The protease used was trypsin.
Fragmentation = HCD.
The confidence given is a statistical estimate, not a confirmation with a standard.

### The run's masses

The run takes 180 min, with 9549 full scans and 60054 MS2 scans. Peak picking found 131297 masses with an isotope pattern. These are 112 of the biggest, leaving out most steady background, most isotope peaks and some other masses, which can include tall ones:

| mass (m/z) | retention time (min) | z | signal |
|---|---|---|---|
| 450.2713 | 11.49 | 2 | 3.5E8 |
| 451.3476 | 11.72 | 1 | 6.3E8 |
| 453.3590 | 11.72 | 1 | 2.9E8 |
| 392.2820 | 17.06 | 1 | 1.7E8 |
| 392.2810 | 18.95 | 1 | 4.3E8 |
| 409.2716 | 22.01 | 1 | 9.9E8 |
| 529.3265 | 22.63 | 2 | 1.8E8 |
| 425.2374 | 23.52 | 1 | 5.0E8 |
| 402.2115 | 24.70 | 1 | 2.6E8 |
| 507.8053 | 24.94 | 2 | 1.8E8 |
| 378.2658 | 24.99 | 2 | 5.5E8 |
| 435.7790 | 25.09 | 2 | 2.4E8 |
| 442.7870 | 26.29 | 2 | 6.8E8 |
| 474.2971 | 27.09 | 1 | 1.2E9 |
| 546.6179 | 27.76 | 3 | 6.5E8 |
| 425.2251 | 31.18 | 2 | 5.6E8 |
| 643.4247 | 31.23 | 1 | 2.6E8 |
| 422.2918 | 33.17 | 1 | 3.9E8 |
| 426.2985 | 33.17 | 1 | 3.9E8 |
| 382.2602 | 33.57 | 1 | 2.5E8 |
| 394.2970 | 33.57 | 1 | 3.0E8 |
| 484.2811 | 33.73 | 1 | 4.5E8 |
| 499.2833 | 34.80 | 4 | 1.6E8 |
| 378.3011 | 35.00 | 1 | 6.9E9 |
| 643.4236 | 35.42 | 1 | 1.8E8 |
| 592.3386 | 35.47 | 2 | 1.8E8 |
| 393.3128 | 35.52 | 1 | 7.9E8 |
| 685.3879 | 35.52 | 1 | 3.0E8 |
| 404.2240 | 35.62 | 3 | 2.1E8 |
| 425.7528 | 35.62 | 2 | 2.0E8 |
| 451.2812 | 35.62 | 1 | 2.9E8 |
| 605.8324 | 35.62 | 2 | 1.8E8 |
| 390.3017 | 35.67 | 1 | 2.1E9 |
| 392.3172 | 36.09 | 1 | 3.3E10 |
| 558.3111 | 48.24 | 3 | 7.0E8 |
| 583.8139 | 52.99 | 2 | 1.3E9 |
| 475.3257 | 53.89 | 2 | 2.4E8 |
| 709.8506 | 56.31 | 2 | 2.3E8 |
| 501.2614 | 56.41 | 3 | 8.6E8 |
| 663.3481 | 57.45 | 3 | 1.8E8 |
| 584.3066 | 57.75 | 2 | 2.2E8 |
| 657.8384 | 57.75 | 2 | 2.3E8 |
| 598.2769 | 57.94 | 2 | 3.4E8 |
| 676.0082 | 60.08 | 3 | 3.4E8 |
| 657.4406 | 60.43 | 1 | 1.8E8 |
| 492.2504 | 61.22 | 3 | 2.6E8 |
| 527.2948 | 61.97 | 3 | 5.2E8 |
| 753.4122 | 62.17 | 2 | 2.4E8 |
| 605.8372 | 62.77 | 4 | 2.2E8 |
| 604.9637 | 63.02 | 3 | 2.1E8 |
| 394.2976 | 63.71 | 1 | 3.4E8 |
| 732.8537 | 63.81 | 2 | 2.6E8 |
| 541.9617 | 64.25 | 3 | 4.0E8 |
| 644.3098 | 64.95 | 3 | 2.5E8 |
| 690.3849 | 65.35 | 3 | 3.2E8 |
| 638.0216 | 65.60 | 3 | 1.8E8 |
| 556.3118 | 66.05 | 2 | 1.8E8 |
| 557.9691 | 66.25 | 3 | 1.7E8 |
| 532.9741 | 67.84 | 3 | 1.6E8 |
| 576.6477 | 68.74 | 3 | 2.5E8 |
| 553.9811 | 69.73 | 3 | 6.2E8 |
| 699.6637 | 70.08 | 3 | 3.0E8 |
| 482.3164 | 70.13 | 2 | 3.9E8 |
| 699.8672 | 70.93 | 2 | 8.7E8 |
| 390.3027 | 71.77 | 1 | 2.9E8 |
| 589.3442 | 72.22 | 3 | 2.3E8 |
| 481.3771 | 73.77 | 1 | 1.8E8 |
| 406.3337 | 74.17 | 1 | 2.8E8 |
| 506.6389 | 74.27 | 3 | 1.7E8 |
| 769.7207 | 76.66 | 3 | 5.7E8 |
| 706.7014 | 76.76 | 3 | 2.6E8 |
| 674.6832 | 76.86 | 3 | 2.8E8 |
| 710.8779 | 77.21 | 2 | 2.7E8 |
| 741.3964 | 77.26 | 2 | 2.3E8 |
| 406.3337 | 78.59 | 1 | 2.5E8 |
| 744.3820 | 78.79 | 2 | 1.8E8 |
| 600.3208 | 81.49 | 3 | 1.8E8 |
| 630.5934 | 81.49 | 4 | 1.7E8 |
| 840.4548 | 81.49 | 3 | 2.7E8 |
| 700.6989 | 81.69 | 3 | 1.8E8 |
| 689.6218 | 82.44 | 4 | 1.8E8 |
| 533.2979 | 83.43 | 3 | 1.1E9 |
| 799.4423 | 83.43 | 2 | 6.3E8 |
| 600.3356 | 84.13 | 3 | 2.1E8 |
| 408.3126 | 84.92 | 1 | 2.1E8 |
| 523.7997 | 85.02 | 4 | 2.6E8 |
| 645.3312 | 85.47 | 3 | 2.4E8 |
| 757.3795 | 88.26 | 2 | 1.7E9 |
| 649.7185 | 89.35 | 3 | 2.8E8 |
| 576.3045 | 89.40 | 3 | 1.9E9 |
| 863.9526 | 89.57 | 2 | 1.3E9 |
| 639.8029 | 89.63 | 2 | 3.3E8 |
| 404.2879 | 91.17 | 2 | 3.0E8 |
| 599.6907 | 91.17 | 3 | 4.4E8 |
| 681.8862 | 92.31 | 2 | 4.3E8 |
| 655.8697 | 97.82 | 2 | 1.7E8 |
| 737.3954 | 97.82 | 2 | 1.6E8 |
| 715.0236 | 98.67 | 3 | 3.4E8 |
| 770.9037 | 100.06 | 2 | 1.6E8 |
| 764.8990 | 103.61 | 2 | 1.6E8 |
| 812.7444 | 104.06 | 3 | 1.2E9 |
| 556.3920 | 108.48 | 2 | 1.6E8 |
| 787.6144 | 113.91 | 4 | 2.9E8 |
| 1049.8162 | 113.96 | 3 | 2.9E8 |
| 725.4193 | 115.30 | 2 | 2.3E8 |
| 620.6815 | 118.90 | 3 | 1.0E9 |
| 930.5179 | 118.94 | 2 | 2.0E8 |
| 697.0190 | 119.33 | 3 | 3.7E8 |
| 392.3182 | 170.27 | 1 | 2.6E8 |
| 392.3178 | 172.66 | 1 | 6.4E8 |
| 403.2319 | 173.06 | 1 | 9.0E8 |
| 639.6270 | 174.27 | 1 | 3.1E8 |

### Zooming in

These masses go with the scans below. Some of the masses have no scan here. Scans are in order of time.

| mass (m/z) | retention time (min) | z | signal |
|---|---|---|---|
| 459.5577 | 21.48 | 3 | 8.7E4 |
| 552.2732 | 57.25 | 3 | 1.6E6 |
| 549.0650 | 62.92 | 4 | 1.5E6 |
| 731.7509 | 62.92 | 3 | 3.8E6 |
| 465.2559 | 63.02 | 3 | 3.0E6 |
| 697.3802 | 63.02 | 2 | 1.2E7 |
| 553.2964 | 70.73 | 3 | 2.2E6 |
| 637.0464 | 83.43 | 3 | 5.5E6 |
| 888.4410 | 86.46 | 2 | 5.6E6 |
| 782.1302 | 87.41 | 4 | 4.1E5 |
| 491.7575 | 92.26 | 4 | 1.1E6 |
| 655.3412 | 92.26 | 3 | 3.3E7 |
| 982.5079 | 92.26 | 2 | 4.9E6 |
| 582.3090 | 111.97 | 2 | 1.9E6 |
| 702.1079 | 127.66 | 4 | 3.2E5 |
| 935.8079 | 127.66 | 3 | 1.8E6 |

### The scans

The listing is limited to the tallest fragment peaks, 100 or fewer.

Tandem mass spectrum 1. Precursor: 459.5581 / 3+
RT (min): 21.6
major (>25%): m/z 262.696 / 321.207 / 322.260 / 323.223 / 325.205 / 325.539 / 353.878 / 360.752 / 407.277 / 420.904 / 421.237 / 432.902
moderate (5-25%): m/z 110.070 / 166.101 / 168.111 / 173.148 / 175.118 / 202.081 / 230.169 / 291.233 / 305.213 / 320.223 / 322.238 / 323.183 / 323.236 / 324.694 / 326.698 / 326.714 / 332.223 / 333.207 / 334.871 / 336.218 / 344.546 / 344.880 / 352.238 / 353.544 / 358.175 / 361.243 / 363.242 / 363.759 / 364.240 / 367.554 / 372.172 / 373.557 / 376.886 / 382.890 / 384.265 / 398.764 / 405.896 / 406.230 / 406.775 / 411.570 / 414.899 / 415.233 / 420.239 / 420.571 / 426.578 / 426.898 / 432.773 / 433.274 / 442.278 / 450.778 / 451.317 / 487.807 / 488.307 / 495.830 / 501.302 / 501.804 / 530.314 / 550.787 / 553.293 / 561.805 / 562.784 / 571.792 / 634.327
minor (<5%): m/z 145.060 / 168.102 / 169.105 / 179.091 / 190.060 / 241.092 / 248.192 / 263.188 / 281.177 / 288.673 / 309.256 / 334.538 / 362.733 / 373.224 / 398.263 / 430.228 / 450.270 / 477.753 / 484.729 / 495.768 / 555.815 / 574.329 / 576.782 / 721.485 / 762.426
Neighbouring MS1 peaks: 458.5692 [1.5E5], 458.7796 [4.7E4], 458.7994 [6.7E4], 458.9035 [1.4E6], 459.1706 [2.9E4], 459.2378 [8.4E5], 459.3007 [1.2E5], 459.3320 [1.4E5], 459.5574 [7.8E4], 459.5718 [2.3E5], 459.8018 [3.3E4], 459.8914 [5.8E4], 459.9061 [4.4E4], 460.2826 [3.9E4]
Peptide matches: no peptide assigned

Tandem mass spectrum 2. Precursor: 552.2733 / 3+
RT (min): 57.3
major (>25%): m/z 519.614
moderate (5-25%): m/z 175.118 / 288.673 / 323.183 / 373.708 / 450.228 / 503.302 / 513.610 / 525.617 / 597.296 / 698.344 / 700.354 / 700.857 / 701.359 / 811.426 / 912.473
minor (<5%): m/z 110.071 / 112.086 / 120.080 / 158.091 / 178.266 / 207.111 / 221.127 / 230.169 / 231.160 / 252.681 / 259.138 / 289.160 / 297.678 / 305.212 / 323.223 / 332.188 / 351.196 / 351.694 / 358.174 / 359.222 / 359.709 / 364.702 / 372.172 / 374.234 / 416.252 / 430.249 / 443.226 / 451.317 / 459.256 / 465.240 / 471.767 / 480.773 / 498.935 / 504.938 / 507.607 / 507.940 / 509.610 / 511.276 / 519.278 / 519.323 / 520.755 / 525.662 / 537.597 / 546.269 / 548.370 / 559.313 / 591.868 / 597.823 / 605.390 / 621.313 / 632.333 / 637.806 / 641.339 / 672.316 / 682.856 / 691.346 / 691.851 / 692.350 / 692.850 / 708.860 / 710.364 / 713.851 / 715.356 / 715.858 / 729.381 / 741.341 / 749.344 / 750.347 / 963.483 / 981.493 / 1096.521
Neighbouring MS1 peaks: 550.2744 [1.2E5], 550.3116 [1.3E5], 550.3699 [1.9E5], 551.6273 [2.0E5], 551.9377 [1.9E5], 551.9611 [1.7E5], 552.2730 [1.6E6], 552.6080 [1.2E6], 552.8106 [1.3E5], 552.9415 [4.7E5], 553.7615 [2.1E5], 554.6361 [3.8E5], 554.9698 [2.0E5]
Peptide matches:
1. [+304.2071]-RDS[+79.9663]TITFSSTR - 0.98
Peak assignments: 112.086 [imm. R-17] | 120.080 [imm. F] | 158.091 [y1-17] | 175.118 [y1] | 231.160 [b1^2] | 259.138 [y2-17] | 288.673 [b2^2] | 305.212 [whole tag] | 323.183 [b3-98^2] | 372.172 [b3^2] | 373.708 [b4-98^2] | 430.249 [b5-98^2] | 450.228 [y4] | 480.773 [b6-98^2] | 519.614 [prec-98^3] | 520.755 [b6-18^2] | 546.269 [prec-18^3] | 559.313 [b2-17] | 597.296 [y5] | 597.823 [b8-98^2] | 637.806 [b8-18^2] | 641.339 [b9-98^2] | 698.344 [y6] | 811.426 [y7] | 912.473 [y8] | 981.493 [y9-98] | 1096.521 [y10-98]

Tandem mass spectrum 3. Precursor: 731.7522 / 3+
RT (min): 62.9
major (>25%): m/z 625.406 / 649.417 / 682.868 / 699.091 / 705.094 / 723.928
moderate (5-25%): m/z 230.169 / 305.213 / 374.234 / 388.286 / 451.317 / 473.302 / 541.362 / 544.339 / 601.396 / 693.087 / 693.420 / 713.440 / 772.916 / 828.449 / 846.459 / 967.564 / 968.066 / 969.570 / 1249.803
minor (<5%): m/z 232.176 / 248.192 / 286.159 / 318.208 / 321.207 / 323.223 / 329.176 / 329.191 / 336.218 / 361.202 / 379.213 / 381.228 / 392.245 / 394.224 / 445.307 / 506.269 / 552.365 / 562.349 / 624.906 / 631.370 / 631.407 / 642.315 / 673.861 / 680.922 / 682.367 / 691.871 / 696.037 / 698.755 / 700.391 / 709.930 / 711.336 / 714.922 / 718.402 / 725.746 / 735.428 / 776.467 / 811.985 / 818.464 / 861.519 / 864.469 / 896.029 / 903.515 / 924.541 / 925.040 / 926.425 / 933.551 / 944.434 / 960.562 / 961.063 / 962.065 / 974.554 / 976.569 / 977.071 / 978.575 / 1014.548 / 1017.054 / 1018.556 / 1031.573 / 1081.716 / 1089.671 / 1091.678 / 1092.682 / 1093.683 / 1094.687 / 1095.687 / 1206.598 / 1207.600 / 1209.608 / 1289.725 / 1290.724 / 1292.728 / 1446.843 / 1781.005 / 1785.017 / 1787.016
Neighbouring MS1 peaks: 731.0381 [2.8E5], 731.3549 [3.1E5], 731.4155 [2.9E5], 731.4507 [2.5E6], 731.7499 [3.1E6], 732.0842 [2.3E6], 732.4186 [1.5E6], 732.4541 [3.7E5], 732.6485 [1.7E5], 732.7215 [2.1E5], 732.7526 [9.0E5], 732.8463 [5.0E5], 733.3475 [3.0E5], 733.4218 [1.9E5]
Peptide matches:
1. [+304.2071]-S[+79.9663]VASSQPAK[+304.2071]PTK[+304.2071] - 0.98
Peak assignments: 305.213 [whole tag] | 451.317 [y1] | 473.302 [b2-98] | 541.362 [y4^2] | 544.339 [b3-98] | 552.365 [y2] | 601.396 [internal-PAK[+304.2071]] | 625.406 [y6^2] | 631.370 [b4-98] | 631.407 [y3-18] | 642.315 [b3] | 649.417 [y3] | 680.922 [y7-17^2] | 699.091 [prec-98^3] | 711.336 [b4-18] | 718.402 [b5-98] | 723.928 [b9-98^2] | 725.746 [prec-18^3] | 772.916 [b9^2] | 776.467 [y9^2] | 811.985 [y10^2] | 846.459 [b6-98] | 861.519 [y11^2] | 926.425 [b6-18] | 944.434 [b6] | 1014.548 [b8-98] | 1081.716 [y4] | 1249.803 [y6] | 1446.843 [b9-98]

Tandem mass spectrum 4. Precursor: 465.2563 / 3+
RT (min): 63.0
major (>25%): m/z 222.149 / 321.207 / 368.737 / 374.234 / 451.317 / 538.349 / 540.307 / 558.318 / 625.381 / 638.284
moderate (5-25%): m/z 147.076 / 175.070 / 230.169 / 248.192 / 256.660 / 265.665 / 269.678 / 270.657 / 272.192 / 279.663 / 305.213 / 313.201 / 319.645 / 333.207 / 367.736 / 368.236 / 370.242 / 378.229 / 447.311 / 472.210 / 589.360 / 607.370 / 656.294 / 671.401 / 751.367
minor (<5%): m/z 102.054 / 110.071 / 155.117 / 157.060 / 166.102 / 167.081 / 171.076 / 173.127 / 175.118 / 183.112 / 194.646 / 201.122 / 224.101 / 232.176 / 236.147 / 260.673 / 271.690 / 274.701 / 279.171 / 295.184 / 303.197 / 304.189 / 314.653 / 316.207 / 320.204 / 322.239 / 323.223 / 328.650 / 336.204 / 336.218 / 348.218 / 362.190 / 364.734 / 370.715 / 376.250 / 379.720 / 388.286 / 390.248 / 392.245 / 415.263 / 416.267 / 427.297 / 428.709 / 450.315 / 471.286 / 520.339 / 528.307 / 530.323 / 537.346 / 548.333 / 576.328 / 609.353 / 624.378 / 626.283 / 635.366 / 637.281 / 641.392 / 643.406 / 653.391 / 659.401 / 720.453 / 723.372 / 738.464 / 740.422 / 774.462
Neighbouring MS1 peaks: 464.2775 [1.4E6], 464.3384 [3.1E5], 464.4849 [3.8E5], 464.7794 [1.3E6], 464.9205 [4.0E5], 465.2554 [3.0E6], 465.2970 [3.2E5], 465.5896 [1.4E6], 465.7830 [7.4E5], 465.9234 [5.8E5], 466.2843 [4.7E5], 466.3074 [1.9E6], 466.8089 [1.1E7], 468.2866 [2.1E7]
Peptide matches:
1. [+304.2071]-S[+79.9663]PSLSSK[+304.2071] - 0.99
Peak assignments: 147.076 [internal-SS-28] | 157.060 [internal-SS-18] | 173.127 [internal-SL-28] | 175.070 [internal-SS] | 183.112 [internal-SL-18] | 201.122 [internal-SL] | 260.673 [y2-18^2] | 269.678 [y2^2] | 304.189 [y3-18^2] | 305.213 [whole tag] | 451.317 [y1] | 471.286 [b2-98] | 472.210 [b1] | 520.339 [y2-18] | 538.349 [y2] | 558.318 [b3-98] | 607.370 [y3-18] | 625.381 [y3] | 638.284 [b3-18] | 656.294 [b3] | 671.401 [b4-98] | 720.453 [y4-18] | 738.464 [y4] | 751.367 [b4-18]

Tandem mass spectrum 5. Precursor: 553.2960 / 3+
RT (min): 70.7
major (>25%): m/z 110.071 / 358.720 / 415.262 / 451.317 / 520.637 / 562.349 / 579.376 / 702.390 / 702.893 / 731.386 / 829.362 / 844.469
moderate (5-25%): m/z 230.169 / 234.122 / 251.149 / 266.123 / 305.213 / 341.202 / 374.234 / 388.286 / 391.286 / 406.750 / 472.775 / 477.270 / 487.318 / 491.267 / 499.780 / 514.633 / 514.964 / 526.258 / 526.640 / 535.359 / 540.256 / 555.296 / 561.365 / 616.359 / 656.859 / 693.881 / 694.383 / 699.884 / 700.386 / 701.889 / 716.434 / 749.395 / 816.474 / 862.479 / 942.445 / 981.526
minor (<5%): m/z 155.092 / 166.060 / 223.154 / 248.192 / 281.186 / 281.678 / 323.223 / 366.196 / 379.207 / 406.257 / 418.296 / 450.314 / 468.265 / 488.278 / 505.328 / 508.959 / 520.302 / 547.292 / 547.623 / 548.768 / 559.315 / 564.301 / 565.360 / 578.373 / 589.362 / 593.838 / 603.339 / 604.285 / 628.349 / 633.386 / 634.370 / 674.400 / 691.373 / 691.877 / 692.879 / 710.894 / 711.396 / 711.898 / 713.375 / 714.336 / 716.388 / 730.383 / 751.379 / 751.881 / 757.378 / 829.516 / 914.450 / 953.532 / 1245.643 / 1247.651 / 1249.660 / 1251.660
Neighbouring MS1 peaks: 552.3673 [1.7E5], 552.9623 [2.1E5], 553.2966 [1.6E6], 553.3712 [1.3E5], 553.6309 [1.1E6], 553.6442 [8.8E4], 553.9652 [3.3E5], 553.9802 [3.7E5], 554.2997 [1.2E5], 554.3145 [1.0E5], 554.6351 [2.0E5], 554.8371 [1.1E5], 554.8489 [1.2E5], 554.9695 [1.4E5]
Peptide matches:
1. [+304.2071]-S[+79.9663]LEDLHQK[+304.2071] - 0.99
Peak assignments: 110.071 [imm. H] | 223.154 [internal-LH-28] | 251.149 [internal-LH] | 266.123 [internal-HQ] | 281.678 [y2-17^2] | 305.213 [whole tag] | 358.720 [y3^2] | 379.207 [internal-LHQ] | 406.750 [y4-17^2] | 415.262 [y4^2] | 451.317 [y1] | 472.775 [y5^2] | 487.318 [b2-98] | 491.267 [b6-98^2] | 520.637 [prec-98^3] | 540.256 [b6^2] | 547.292 [prec-18^3] | 547.623 [prec-17^3] | 555.296 [b7-98^2] | 561.365 [y2-18] | 562.349 [y2-17] | 579.376 [y2] | 593.838 [y7^2] | 604.285 [b7^2] | 616.359 [b3-98] | 714.336 [b3] | 716.434 [y3] | 731.386 [b4-98] | 829.362 [b4] | 829.516 [y4] | 844.469 [b5-98] | 914.450 [a5] | 942.445 [b5] | 981.526 [b6-98]

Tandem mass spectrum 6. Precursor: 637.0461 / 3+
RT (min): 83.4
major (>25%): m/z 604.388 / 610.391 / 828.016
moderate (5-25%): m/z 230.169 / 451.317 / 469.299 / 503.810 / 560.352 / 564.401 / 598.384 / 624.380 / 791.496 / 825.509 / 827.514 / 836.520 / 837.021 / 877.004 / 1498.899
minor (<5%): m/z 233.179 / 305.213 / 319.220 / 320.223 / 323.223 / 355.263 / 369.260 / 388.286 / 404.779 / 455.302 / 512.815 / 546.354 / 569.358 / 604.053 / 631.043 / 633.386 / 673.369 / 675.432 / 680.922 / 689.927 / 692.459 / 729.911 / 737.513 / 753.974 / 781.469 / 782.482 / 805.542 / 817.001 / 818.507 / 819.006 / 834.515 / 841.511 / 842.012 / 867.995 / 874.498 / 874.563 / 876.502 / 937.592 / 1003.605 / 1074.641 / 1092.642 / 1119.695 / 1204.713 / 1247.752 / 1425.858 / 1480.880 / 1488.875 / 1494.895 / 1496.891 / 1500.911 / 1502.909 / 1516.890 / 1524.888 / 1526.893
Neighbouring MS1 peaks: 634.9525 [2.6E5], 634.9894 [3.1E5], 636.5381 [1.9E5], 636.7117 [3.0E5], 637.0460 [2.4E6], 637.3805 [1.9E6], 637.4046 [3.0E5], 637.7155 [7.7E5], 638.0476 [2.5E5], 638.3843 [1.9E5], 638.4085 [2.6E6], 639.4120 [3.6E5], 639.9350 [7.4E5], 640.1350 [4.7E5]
Peptide matches:
1. [+304.2071]-K[+304.2071]AES[+79.9663]LQIK[+304.2071] - 0.99
Peak assignments: 305.213 [whole tag] | 369.260 [b1^2] | 404.779 [b2^2] | 451.317 [y1] | 469.299 [b3^2] | 503.810 [b4-98^2] | 560.352 [b5-98^2] | 564.401 [y2] | 604.388 [prec-98^3] | 624.380 [b6-98^2] | 631.043 [prec-18^3] | 673.369 [b6^2] | 675.432 [y3-17] | 680.922 [b7-98^2] | 692.459 [y3] | 729.911 [b7^2] | 737.513 [b1] | 805.542 [y4] | 874.563 [y5-98] | 937.592 [b3] | 1003.605 [y6-98] | 1074.641 [y7-98] | 1119.695 [b5-98] | 1247.752 [b6-98]

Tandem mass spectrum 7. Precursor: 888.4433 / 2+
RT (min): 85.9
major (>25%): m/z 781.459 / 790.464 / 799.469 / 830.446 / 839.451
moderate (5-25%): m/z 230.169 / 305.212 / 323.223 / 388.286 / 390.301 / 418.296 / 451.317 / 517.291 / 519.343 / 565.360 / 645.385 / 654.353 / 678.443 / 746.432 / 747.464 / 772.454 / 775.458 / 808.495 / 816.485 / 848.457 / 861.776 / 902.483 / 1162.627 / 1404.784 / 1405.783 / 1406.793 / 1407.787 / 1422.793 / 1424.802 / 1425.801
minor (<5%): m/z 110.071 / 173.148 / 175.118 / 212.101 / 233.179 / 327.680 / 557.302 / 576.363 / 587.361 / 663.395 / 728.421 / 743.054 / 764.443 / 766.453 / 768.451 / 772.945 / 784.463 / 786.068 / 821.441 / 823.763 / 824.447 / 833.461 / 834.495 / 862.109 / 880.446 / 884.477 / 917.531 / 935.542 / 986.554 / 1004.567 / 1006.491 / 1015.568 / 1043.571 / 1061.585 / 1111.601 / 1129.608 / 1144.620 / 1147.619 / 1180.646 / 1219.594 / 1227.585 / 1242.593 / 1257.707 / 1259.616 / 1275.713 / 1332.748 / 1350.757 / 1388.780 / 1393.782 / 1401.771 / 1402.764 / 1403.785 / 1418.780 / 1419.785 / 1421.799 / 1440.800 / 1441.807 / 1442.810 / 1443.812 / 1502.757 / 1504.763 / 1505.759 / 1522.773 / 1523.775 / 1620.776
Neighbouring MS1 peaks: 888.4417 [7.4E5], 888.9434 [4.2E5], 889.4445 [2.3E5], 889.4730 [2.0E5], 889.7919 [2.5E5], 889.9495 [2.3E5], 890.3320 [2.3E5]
Peptide matches: none found

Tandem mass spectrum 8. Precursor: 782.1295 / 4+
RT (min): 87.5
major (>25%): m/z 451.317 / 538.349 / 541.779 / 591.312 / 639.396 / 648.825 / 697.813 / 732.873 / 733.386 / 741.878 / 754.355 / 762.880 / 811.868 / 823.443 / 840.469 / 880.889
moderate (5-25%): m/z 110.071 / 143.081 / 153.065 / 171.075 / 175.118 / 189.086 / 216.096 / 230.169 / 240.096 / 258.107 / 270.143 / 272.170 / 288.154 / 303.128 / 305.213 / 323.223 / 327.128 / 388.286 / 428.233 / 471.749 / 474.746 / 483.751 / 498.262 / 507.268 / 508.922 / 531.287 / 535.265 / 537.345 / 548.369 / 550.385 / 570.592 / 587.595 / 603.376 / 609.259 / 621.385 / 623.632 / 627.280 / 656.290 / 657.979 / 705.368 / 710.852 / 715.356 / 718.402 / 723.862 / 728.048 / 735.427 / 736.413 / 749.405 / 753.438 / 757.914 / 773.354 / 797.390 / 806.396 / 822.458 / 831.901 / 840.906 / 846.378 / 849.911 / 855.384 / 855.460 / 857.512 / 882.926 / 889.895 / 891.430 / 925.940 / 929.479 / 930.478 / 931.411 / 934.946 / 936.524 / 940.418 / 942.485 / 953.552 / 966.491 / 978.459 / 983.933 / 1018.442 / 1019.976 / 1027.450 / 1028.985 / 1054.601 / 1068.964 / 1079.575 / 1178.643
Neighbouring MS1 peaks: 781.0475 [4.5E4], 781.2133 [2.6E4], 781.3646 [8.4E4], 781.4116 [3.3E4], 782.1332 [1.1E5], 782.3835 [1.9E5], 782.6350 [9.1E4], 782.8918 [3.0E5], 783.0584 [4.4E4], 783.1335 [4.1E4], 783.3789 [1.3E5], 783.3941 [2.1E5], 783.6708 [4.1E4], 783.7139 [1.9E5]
Peptide matches:
1. [+304.2071]-GLQDHSAS[+79.9663]VDLDSSTSSTLSNTSK[+304.2071] - 0.95
Peak assignments: 110.071 [imm. H] | 171.075 [internal-ST-18] | 189.086 [internal-ST] | 216.096 [internal-NT] | 303.128 [internal-SNT] | 305.213 [whole tag] | 428.233 [b5^2] | 451.317 [y1] | 471.749 [b6^2] | 498.262 [b7-18^2] | 507.268 [b7^2] | 538.349 [y2] | 541.779 [b8-98^2] | 591.312 [b9-98^2] | 603.376 [b3] | 621.385 [y3-18] | 639.396 [y3] | 648.825 [b10-98^2] | 697.813 [b10^2] | 705.368 [b11-98^2] | 718.402 [b4] | 735.427 [y4-18] | 736.413 [y4-17] | 753.438 [y4] | 754.355 [b11^2] | 762.880 [b12-98^2] | 806.396 [b13-98^2] | 811.868 [b12^2] | 822.458 [y5-18] | 823.443 [y5-17] | 840.469 [y5] | 846.378 [b13-18^2] | 849.911 [b14-98^2] | 855.384 [b13^2] | 855.460 [b5] | 889.895 [b14-18^2] | 936.524 [y6-17] | 940.418 [b15-18^2] | 942.485 [b6] | 953.552 [y6] | 983.933 [b16-18^2] | 1027.450 [b17-18^2] | 1054.601 [y7]

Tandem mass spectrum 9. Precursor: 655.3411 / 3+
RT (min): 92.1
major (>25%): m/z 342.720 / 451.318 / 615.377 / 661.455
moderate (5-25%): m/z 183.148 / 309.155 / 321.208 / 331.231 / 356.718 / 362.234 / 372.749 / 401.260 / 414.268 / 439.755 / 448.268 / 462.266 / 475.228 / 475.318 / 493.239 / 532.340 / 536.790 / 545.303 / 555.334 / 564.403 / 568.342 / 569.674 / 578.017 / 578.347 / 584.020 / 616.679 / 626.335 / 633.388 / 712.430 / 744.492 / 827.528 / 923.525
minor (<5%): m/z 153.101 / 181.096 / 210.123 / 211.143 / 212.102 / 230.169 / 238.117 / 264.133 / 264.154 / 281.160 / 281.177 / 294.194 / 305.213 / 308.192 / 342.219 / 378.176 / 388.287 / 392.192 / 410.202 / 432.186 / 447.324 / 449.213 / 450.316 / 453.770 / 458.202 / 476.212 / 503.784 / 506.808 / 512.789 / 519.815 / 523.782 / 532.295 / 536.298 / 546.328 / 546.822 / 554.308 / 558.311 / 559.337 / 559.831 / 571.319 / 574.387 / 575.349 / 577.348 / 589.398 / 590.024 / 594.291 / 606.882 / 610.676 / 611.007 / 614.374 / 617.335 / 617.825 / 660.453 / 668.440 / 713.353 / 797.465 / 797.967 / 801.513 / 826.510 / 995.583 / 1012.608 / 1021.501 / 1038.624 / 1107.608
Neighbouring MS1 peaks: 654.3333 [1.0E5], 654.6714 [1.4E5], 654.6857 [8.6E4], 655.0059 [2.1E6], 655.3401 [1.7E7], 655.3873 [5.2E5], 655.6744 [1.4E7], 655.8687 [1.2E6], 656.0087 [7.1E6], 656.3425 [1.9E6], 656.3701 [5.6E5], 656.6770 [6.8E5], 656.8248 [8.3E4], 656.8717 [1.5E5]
Peptide matches:
1. [+304.2071]-GIGT[+79.9663]PPNTT[+79.9663]PIK[+304.2071] - 0.99
Peak assignments: 183.148 [internal-PI-28] | 211.143 [internal-PI] | 212.102 [internal-PN] | 305.213 [whole tag] | 309.155 [internal-PPN] | 331.231 [y3^2] | 362.234 [b1] | 372.749 [y4-98^2] | 410.202 [internal-PPNT] | 447.324 [a2] | 451.318 [y1] | 475.318 [b2] | 532.340 [b3] | 564.403 [y2] | 577.348 [y8-98^2] | 615.377 [b4-98] | 617.335 [y8-18^2] | 617.825 [y8-17^2] | 626.335 [y8^2] | 661.455 [y3] | 712.430 [b5-98] | 713.353 [b4] | 744.492 [y4-98] | 923.525 [b7-98] | 1021.501 [b7]

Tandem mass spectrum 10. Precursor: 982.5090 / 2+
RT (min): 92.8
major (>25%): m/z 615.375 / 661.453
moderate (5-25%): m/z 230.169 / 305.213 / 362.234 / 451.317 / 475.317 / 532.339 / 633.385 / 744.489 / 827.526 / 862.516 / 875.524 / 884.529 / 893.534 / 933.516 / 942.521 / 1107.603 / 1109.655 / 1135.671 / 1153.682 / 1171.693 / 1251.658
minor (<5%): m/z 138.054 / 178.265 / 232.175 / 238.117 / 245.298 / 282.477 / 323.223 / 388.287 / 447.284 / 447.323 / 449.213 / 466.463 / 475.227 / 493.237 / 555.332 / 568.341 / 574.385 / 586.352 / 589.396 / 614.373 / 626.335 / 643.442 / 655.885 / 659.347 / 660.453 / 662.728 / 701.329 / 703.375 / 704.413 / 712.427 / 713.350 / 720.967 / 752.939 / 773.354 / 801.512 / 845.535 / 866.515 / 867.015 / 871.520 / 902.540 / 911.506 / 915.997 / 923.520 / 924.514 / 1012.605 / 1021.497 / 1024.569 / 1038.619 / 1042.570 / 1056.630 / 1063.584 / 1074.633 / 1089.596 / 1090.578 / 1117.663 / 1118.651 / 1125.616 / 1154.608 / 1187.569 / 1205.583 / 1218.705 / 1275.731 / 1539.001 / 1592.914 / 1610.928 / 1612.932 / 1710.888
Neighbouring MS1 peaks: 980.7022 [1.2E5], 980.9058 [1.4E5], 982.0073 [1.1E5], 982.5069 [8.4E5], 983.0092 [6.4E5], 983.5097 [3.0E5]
Same neutral mass as scan 9, at another charge. Shared peaks include scan 9's b1, b2, b3, b4, b7, y1, y3 and y8^2.
Peptide matches:
1. [+304.2071]-GIGT[+79.9663]PPNTT[+79.9663]PIK[+304.2071] - 0.99
Peak assignments: 305.213 [whole tag] | 362.234 [b1] | 447.323 [a2] | 451.317 [y1] | 475.317 [b2] | 532.339 [b3] | 615.375 [b4-98] | 626.335 [y8^2] | 643.442 [y3-18] | 661.453 [y3] | 712.427 [b5-98] | 713.350 [b4] | 744.489 [y4-98] | 845.535 [y5-98] | 923.520 [b7-98] | 933.516 [prec-98^2] | 1021.497 [b7] | 1024.569 [b8-98] | 1056.630 [y7-98] | 1153.682 [y8-98] | 1154.608 [y7] | 1205.583 [b9-98] | 1251.658 [y8]

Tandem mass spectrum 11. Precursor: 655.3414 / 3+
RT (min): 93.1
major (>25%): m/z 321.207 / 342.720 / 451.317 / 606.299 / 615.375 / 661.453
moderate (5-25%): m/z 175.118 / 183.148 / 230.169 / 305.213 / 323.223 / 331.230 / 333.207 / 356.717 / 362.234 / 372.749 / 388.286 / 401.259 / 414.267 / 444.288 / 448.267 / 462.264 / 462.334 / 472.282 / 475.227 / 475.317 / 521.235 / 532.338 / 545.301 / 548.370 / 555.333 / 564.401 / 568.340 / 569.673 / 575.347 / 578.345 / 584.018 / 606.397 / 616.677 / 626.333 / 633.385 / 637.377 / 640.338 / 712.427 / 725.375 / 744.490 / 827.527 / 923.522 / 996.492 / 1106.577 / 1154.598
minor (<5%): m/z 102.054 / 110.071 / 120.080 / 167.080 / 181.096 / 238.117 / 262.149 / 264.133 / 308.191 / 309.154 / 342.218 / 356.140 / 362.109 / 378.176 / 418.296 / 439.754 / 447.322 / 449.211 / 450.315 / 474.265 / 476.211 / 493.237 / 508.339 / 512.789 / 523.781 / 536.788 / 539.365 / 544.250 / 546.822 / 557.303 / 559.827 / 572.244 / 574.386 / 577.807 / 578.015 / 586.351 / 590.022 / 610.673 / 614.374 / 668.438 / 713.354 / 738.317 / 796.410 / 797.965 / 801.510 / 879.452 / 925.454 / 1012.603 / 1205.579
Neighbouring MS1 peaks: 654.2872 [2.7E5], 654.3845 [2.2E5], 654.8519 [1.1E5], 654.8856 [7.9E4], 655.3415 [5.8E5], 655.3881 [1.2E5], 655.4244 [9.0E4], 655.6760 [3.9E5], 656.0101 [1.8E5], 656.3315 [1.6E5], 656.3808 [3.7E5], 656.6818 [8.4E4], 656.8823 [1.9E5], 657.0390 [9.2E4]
Same precursor as scan 9. The peaks in common include that scan's b2, b3, b4, y1, y2, y3, y3^2 and y8^2.
Peptide matches:
1. [+304.2071]-GIGT[+79.9663]PPNTT[+79.9663]PIK[+304.2071] - 0.99
Peak assignments: 305.213 [whole tag] | 309.154 [internal-PPN] | 331.230 [y3^2] | 362.234 [b1] | 372.749 [y4-98^2] | 447.322 [a2] | 451.317 [y1] | 475.317 [b2] | 532.338 [b3] | 564.401 [y2] | 577.807 [y7^2] | 615.375 [b4-98] | 626.333 [y8^2] | 661.453 [y3] | 712.427 [b5-98] | 713.354 [b4] | 744.490 [y4-98] | 923.522 [b7-98] | 1154.598 [y7] | 1205.579 [b9-98]

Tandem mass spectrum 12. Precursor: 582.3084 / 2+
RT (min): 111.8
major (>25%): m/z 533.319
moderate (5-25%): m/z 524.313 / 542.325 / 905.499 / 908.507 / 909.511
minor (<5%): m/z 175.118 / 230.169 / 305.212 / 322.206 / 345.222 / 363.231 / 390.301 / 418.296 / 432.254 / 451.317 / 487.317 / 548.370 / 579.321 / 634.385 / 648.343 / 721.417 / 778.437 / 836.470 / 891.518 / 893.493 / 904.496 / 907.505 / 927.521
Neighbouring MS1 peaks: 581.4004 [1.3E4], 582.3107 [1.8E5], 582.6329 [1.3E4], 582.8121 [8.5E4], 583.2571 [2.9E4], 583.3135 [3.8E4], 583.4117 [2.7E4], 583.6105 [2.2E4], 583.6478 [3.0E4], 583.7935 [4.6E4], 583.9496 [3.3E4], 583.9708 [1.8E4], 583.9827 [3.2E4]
Peptide matches:
1. [+304.2071]-LS[+79.9663]FSGLR - 0.98
Peak assignments: 175.118 [y1] | 305.212 [whole tag] | 345.222 [y3] | 390.301 [a1] | 418.296 [b1] | 432.254 [y4] | 487.317 [b2-98] | 533.319 [prec-98^2] | 579.321 [y5] | 634.385 [b3-98] | 648.343 [y6-98] | 721.417 [b4-98] | 778.437 [b5-98] | 891.518 [b6-98]

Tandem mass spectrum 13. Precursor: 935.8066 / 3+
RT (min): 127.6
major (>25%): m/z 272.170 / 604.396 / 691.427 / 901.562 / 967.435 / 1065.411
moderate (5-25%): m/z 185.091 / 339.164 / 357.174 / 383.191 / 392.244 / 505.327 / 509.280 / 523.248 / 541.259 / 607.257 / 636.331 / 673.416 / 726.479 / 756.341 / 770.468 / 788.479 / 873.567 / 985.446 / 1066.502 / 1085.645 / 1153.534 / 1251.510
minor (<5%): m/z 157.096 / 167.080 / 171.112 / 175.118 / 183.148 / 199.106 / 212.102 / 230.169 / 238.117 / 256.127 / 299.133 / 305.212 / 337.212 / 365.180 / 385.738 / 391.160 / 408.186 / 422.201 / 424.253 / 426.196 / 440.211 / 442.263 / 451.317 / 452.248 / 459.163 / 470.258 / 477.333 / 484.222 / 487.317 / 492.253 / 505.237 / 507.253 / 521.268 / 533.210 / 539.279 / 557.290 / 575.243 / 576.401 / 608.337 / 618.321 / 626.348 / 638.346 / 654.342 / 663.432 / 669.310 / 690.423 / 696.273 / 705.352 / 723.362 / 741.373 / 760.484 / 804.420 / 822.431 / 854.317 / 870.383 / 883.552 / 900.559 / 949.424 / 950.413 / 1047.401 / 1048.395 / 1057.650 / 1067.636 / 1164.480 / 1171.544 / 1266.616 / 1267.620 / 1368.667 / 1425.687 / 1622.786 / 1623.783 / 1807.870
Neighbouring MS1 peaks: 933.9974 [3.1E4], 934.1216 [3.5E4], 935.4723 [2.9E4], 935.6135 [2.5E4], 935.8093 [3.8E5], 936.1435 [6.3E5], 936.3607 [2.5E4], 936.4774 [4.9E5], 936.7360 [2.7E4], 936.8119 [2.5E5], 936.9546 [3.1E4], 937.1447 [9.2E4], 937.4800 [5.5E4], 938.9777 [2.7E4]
Peptide matches:
1. [+304.2071]-SLVSPIPSPTGTISVPNSC[+57.0215]PAS[+79.9663]PR - 0.98
Peak assignments: 157.096 [internal-SP-28] | 167.080 [internal-SP-18] | 171.112 [internal-PT-28] | 175.118 [y1] | 185.091 [internal-SP] | 199.106 [internal-PT] | 212.102 [internal-PN] | 238.117 [internal-PTG-18] | 256.127 [internal-PTG] | 272.170 [y2] | 299.133 [internal-PNS] | 305.212 [whole tag] | 357.174 [internal-PTGT] | 383.191 [internal-PSPT] | 392.244 [b1] | 440.211 [internal-PSPTG] | 459.163 [internal-PNSC[+57.0215]] | 470.258 [internal-PTGTI] | 477.333 [a2] | 484.222 [y9-98^2] | 487.317 [b2-18] | 505.327 [b2] | 509.280 [y5-98] | 533.210 [y9^2] | 541.259 [internal-PSPTGT] | 557.290 [internal-PTGTIS] | 576.401 [a3] | 604.396 [b3] | 607.257 [y5] | 663.432 [a4] | 669.310 [y6-98] | 673.416 [b4-18] | 691.427 [b4] | 756.341 [y7-98] | 760.484 [a5] | 770.468 [b5-18] | 788.479 [b5] | 854.317 [y7] | 870.383 [y8-98] | 873.567 [a6] | 883.552 [b6-18] | 901.562 [b6] | 967.435 [y9-98] | 1047.401 [y9-18] | 1048.395 [y9-17] | 1057.650 [a8] | 1065.411 [y9] | 1066.502 [y10-98] | 1067.636 [b8-18] | 1085.645 [b8] | 1153.534 [y11-98] | 1164.480 [y10] | 1251.510 [y11] | 1266.616 [y12-98] | 1267.620 [y12-98+i] | 1622.786 [y16-98] | 1623.783 [y16-98+i]

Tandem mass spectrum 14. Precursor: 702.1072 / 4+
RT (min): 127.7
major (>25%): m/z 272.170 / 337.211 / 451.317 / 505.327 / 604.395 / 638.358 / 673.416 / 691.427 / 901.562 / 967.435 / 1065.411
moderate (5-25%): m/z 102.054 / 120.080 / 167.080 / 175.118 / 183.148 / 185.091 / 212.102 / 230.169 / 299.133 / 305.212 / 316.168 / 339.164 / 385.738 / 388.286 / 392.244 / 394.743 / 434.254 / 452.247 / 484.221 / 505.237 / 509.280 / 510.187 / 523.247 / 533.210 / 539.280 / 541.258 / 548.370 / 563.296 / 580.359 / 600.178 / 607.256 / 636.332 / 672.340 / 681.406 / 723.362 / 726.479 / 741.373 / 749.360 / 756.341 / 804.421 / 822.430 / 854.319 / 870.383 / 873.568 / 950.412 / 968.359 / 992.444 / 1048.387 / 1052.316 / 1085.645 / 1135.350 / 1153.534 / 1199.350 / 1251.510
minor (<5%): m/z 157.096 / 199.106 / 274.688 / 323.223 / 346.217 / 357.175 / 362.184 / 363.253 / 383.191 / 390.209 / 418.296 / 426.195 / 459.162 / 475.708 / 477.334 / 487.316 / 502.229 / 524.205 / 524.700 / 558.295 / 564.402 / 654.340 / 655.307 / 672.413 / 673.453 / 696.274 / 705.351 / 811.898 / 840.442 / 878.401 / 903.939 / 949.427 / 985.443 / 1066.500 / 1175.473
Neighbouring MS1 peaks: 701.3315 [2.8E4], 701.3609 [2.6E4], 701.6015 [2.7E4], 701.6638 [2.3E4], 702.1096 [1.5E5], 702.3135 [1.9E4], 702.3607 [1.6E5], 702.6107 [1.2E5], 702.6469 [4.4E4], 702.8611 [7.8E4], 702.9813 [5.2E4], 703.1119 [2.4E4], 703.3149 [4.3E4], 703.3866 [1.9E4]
Same neutral mass as scan 13, at another charge and at about the same time. Recurring here: scan 13's b8, y1, y2, y5, y7, y9, y9^2 and y11.
Peptide matches:
1. [+304.2071]-SLVSPIPSPTGTISVPNSC[+57.0215]PAS[+79.9663]PR - 0.95
Peak assignments: 157.096 [internal-SP-28] | 167.080 [internal-SP-18] | 175.118 [y1] | 185.091 [internal-SP] | 199.106 [internal-PT] | 212.102 [internal-PN] | 272.170 [y2] | 299.133 [internal-PNS] | 305.212 [whole tag] | 357.175 [internal-PTGT] | 383.191 [internal-PSPT] | 392.244 [b1] | 459.162 [internal-PNSC[+57.0215]] | 477.334 [a2] | 484.221 [y9-98^2] | 487.316 [b2-18] | 505.327 [b2] | 509.280 [y5-98] | 524.205 [y9-18^2] | 524.700 [y9-17^2] | 533.210 [y9^2] | 541.258 [internal-PSPTGT] | 604.395 [b3] | 607.256 [y5] | 673.416 [b4-18] | 691.427 [b4] | 756.341 [y7-98] | 811.898 [y16-98^2] | 854.319 [y7] | 870.383 [y8-98] | 873.568 [a6] | 901.562 [b6] | 903.939 [y18-98^2] | 967.435 [y9-98] | 968.359 [y8] | 1048.387 [y9-17] | 1065.411 [y9] | 1066.500 [y10-98] | 1085.645 [b8] | 1153.534 [y11-98] | 1251.510 [y11]

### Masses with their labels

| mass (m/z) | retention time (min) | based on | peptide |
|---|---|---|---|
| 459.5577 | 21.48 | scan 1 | unknown |
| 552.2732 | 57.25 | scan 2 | [+304.2071]-RDS[+79.9663]TITFSSTR |
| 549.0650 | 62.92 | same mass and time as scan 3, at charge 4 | [+304.2071]-S[+79.9663]VASSQPAK[+304.2071]PTK[+304.2071] |
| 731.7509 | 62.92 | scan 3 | [+304.2071]-S[+79.9663]VASSQPAK[+304.2071]PTK[+304.2071] |
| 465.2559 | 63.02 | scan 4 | [+304.2071]-S[+79.9663]PSLSSK[+304.2071] |
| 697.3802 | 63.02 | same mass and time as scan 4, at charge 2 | [+304.2071]-S[+79.9663]PSLSSK[+304.2071] |
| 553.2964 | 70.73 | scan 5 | [+304.2071]-S[+79.9663]LEDLHQK[+304.2071] |
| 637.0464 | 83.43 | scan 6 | [+304.2071]-K[+304.2071]AES[+79.9663]LQIK[+304.2071] |
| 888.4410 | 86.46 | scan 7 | unknown |
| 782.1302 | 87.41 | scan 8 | [+304.2071]-GLQDHSAS[+79.9663]VDLDSSTSSTLSNTSK[+304.2071] |
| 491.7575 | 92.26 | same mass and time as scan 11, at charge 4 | [+304.2071]-GIGT[+79.9663]PPNTT[+79.9663]PIK[+304.2071] |
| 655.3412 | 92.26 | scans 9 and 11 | [+304.2071]-GIGT[+79.9663]PPNTT[+79.9663]PIK[+304.2071] |
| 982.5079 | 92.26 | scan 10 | [+304.2071]-GIGT[+79.9663]PPNTT[+79.9663]PIK[+304.2071] |
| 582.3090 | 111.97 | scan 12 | [+304.2071]-LS[+79.9663]FSGLR |
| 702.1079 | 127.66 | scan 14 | [+304.2071]-SLVSPIPSPTGTISVPNSC[+57.0215]PAS[+79.9663]PR |
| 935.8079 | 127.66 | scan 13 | [+304.2071]-SLVSPIPSPTGTISVPNSC[+57.0215]PAS[+79.9663]PR |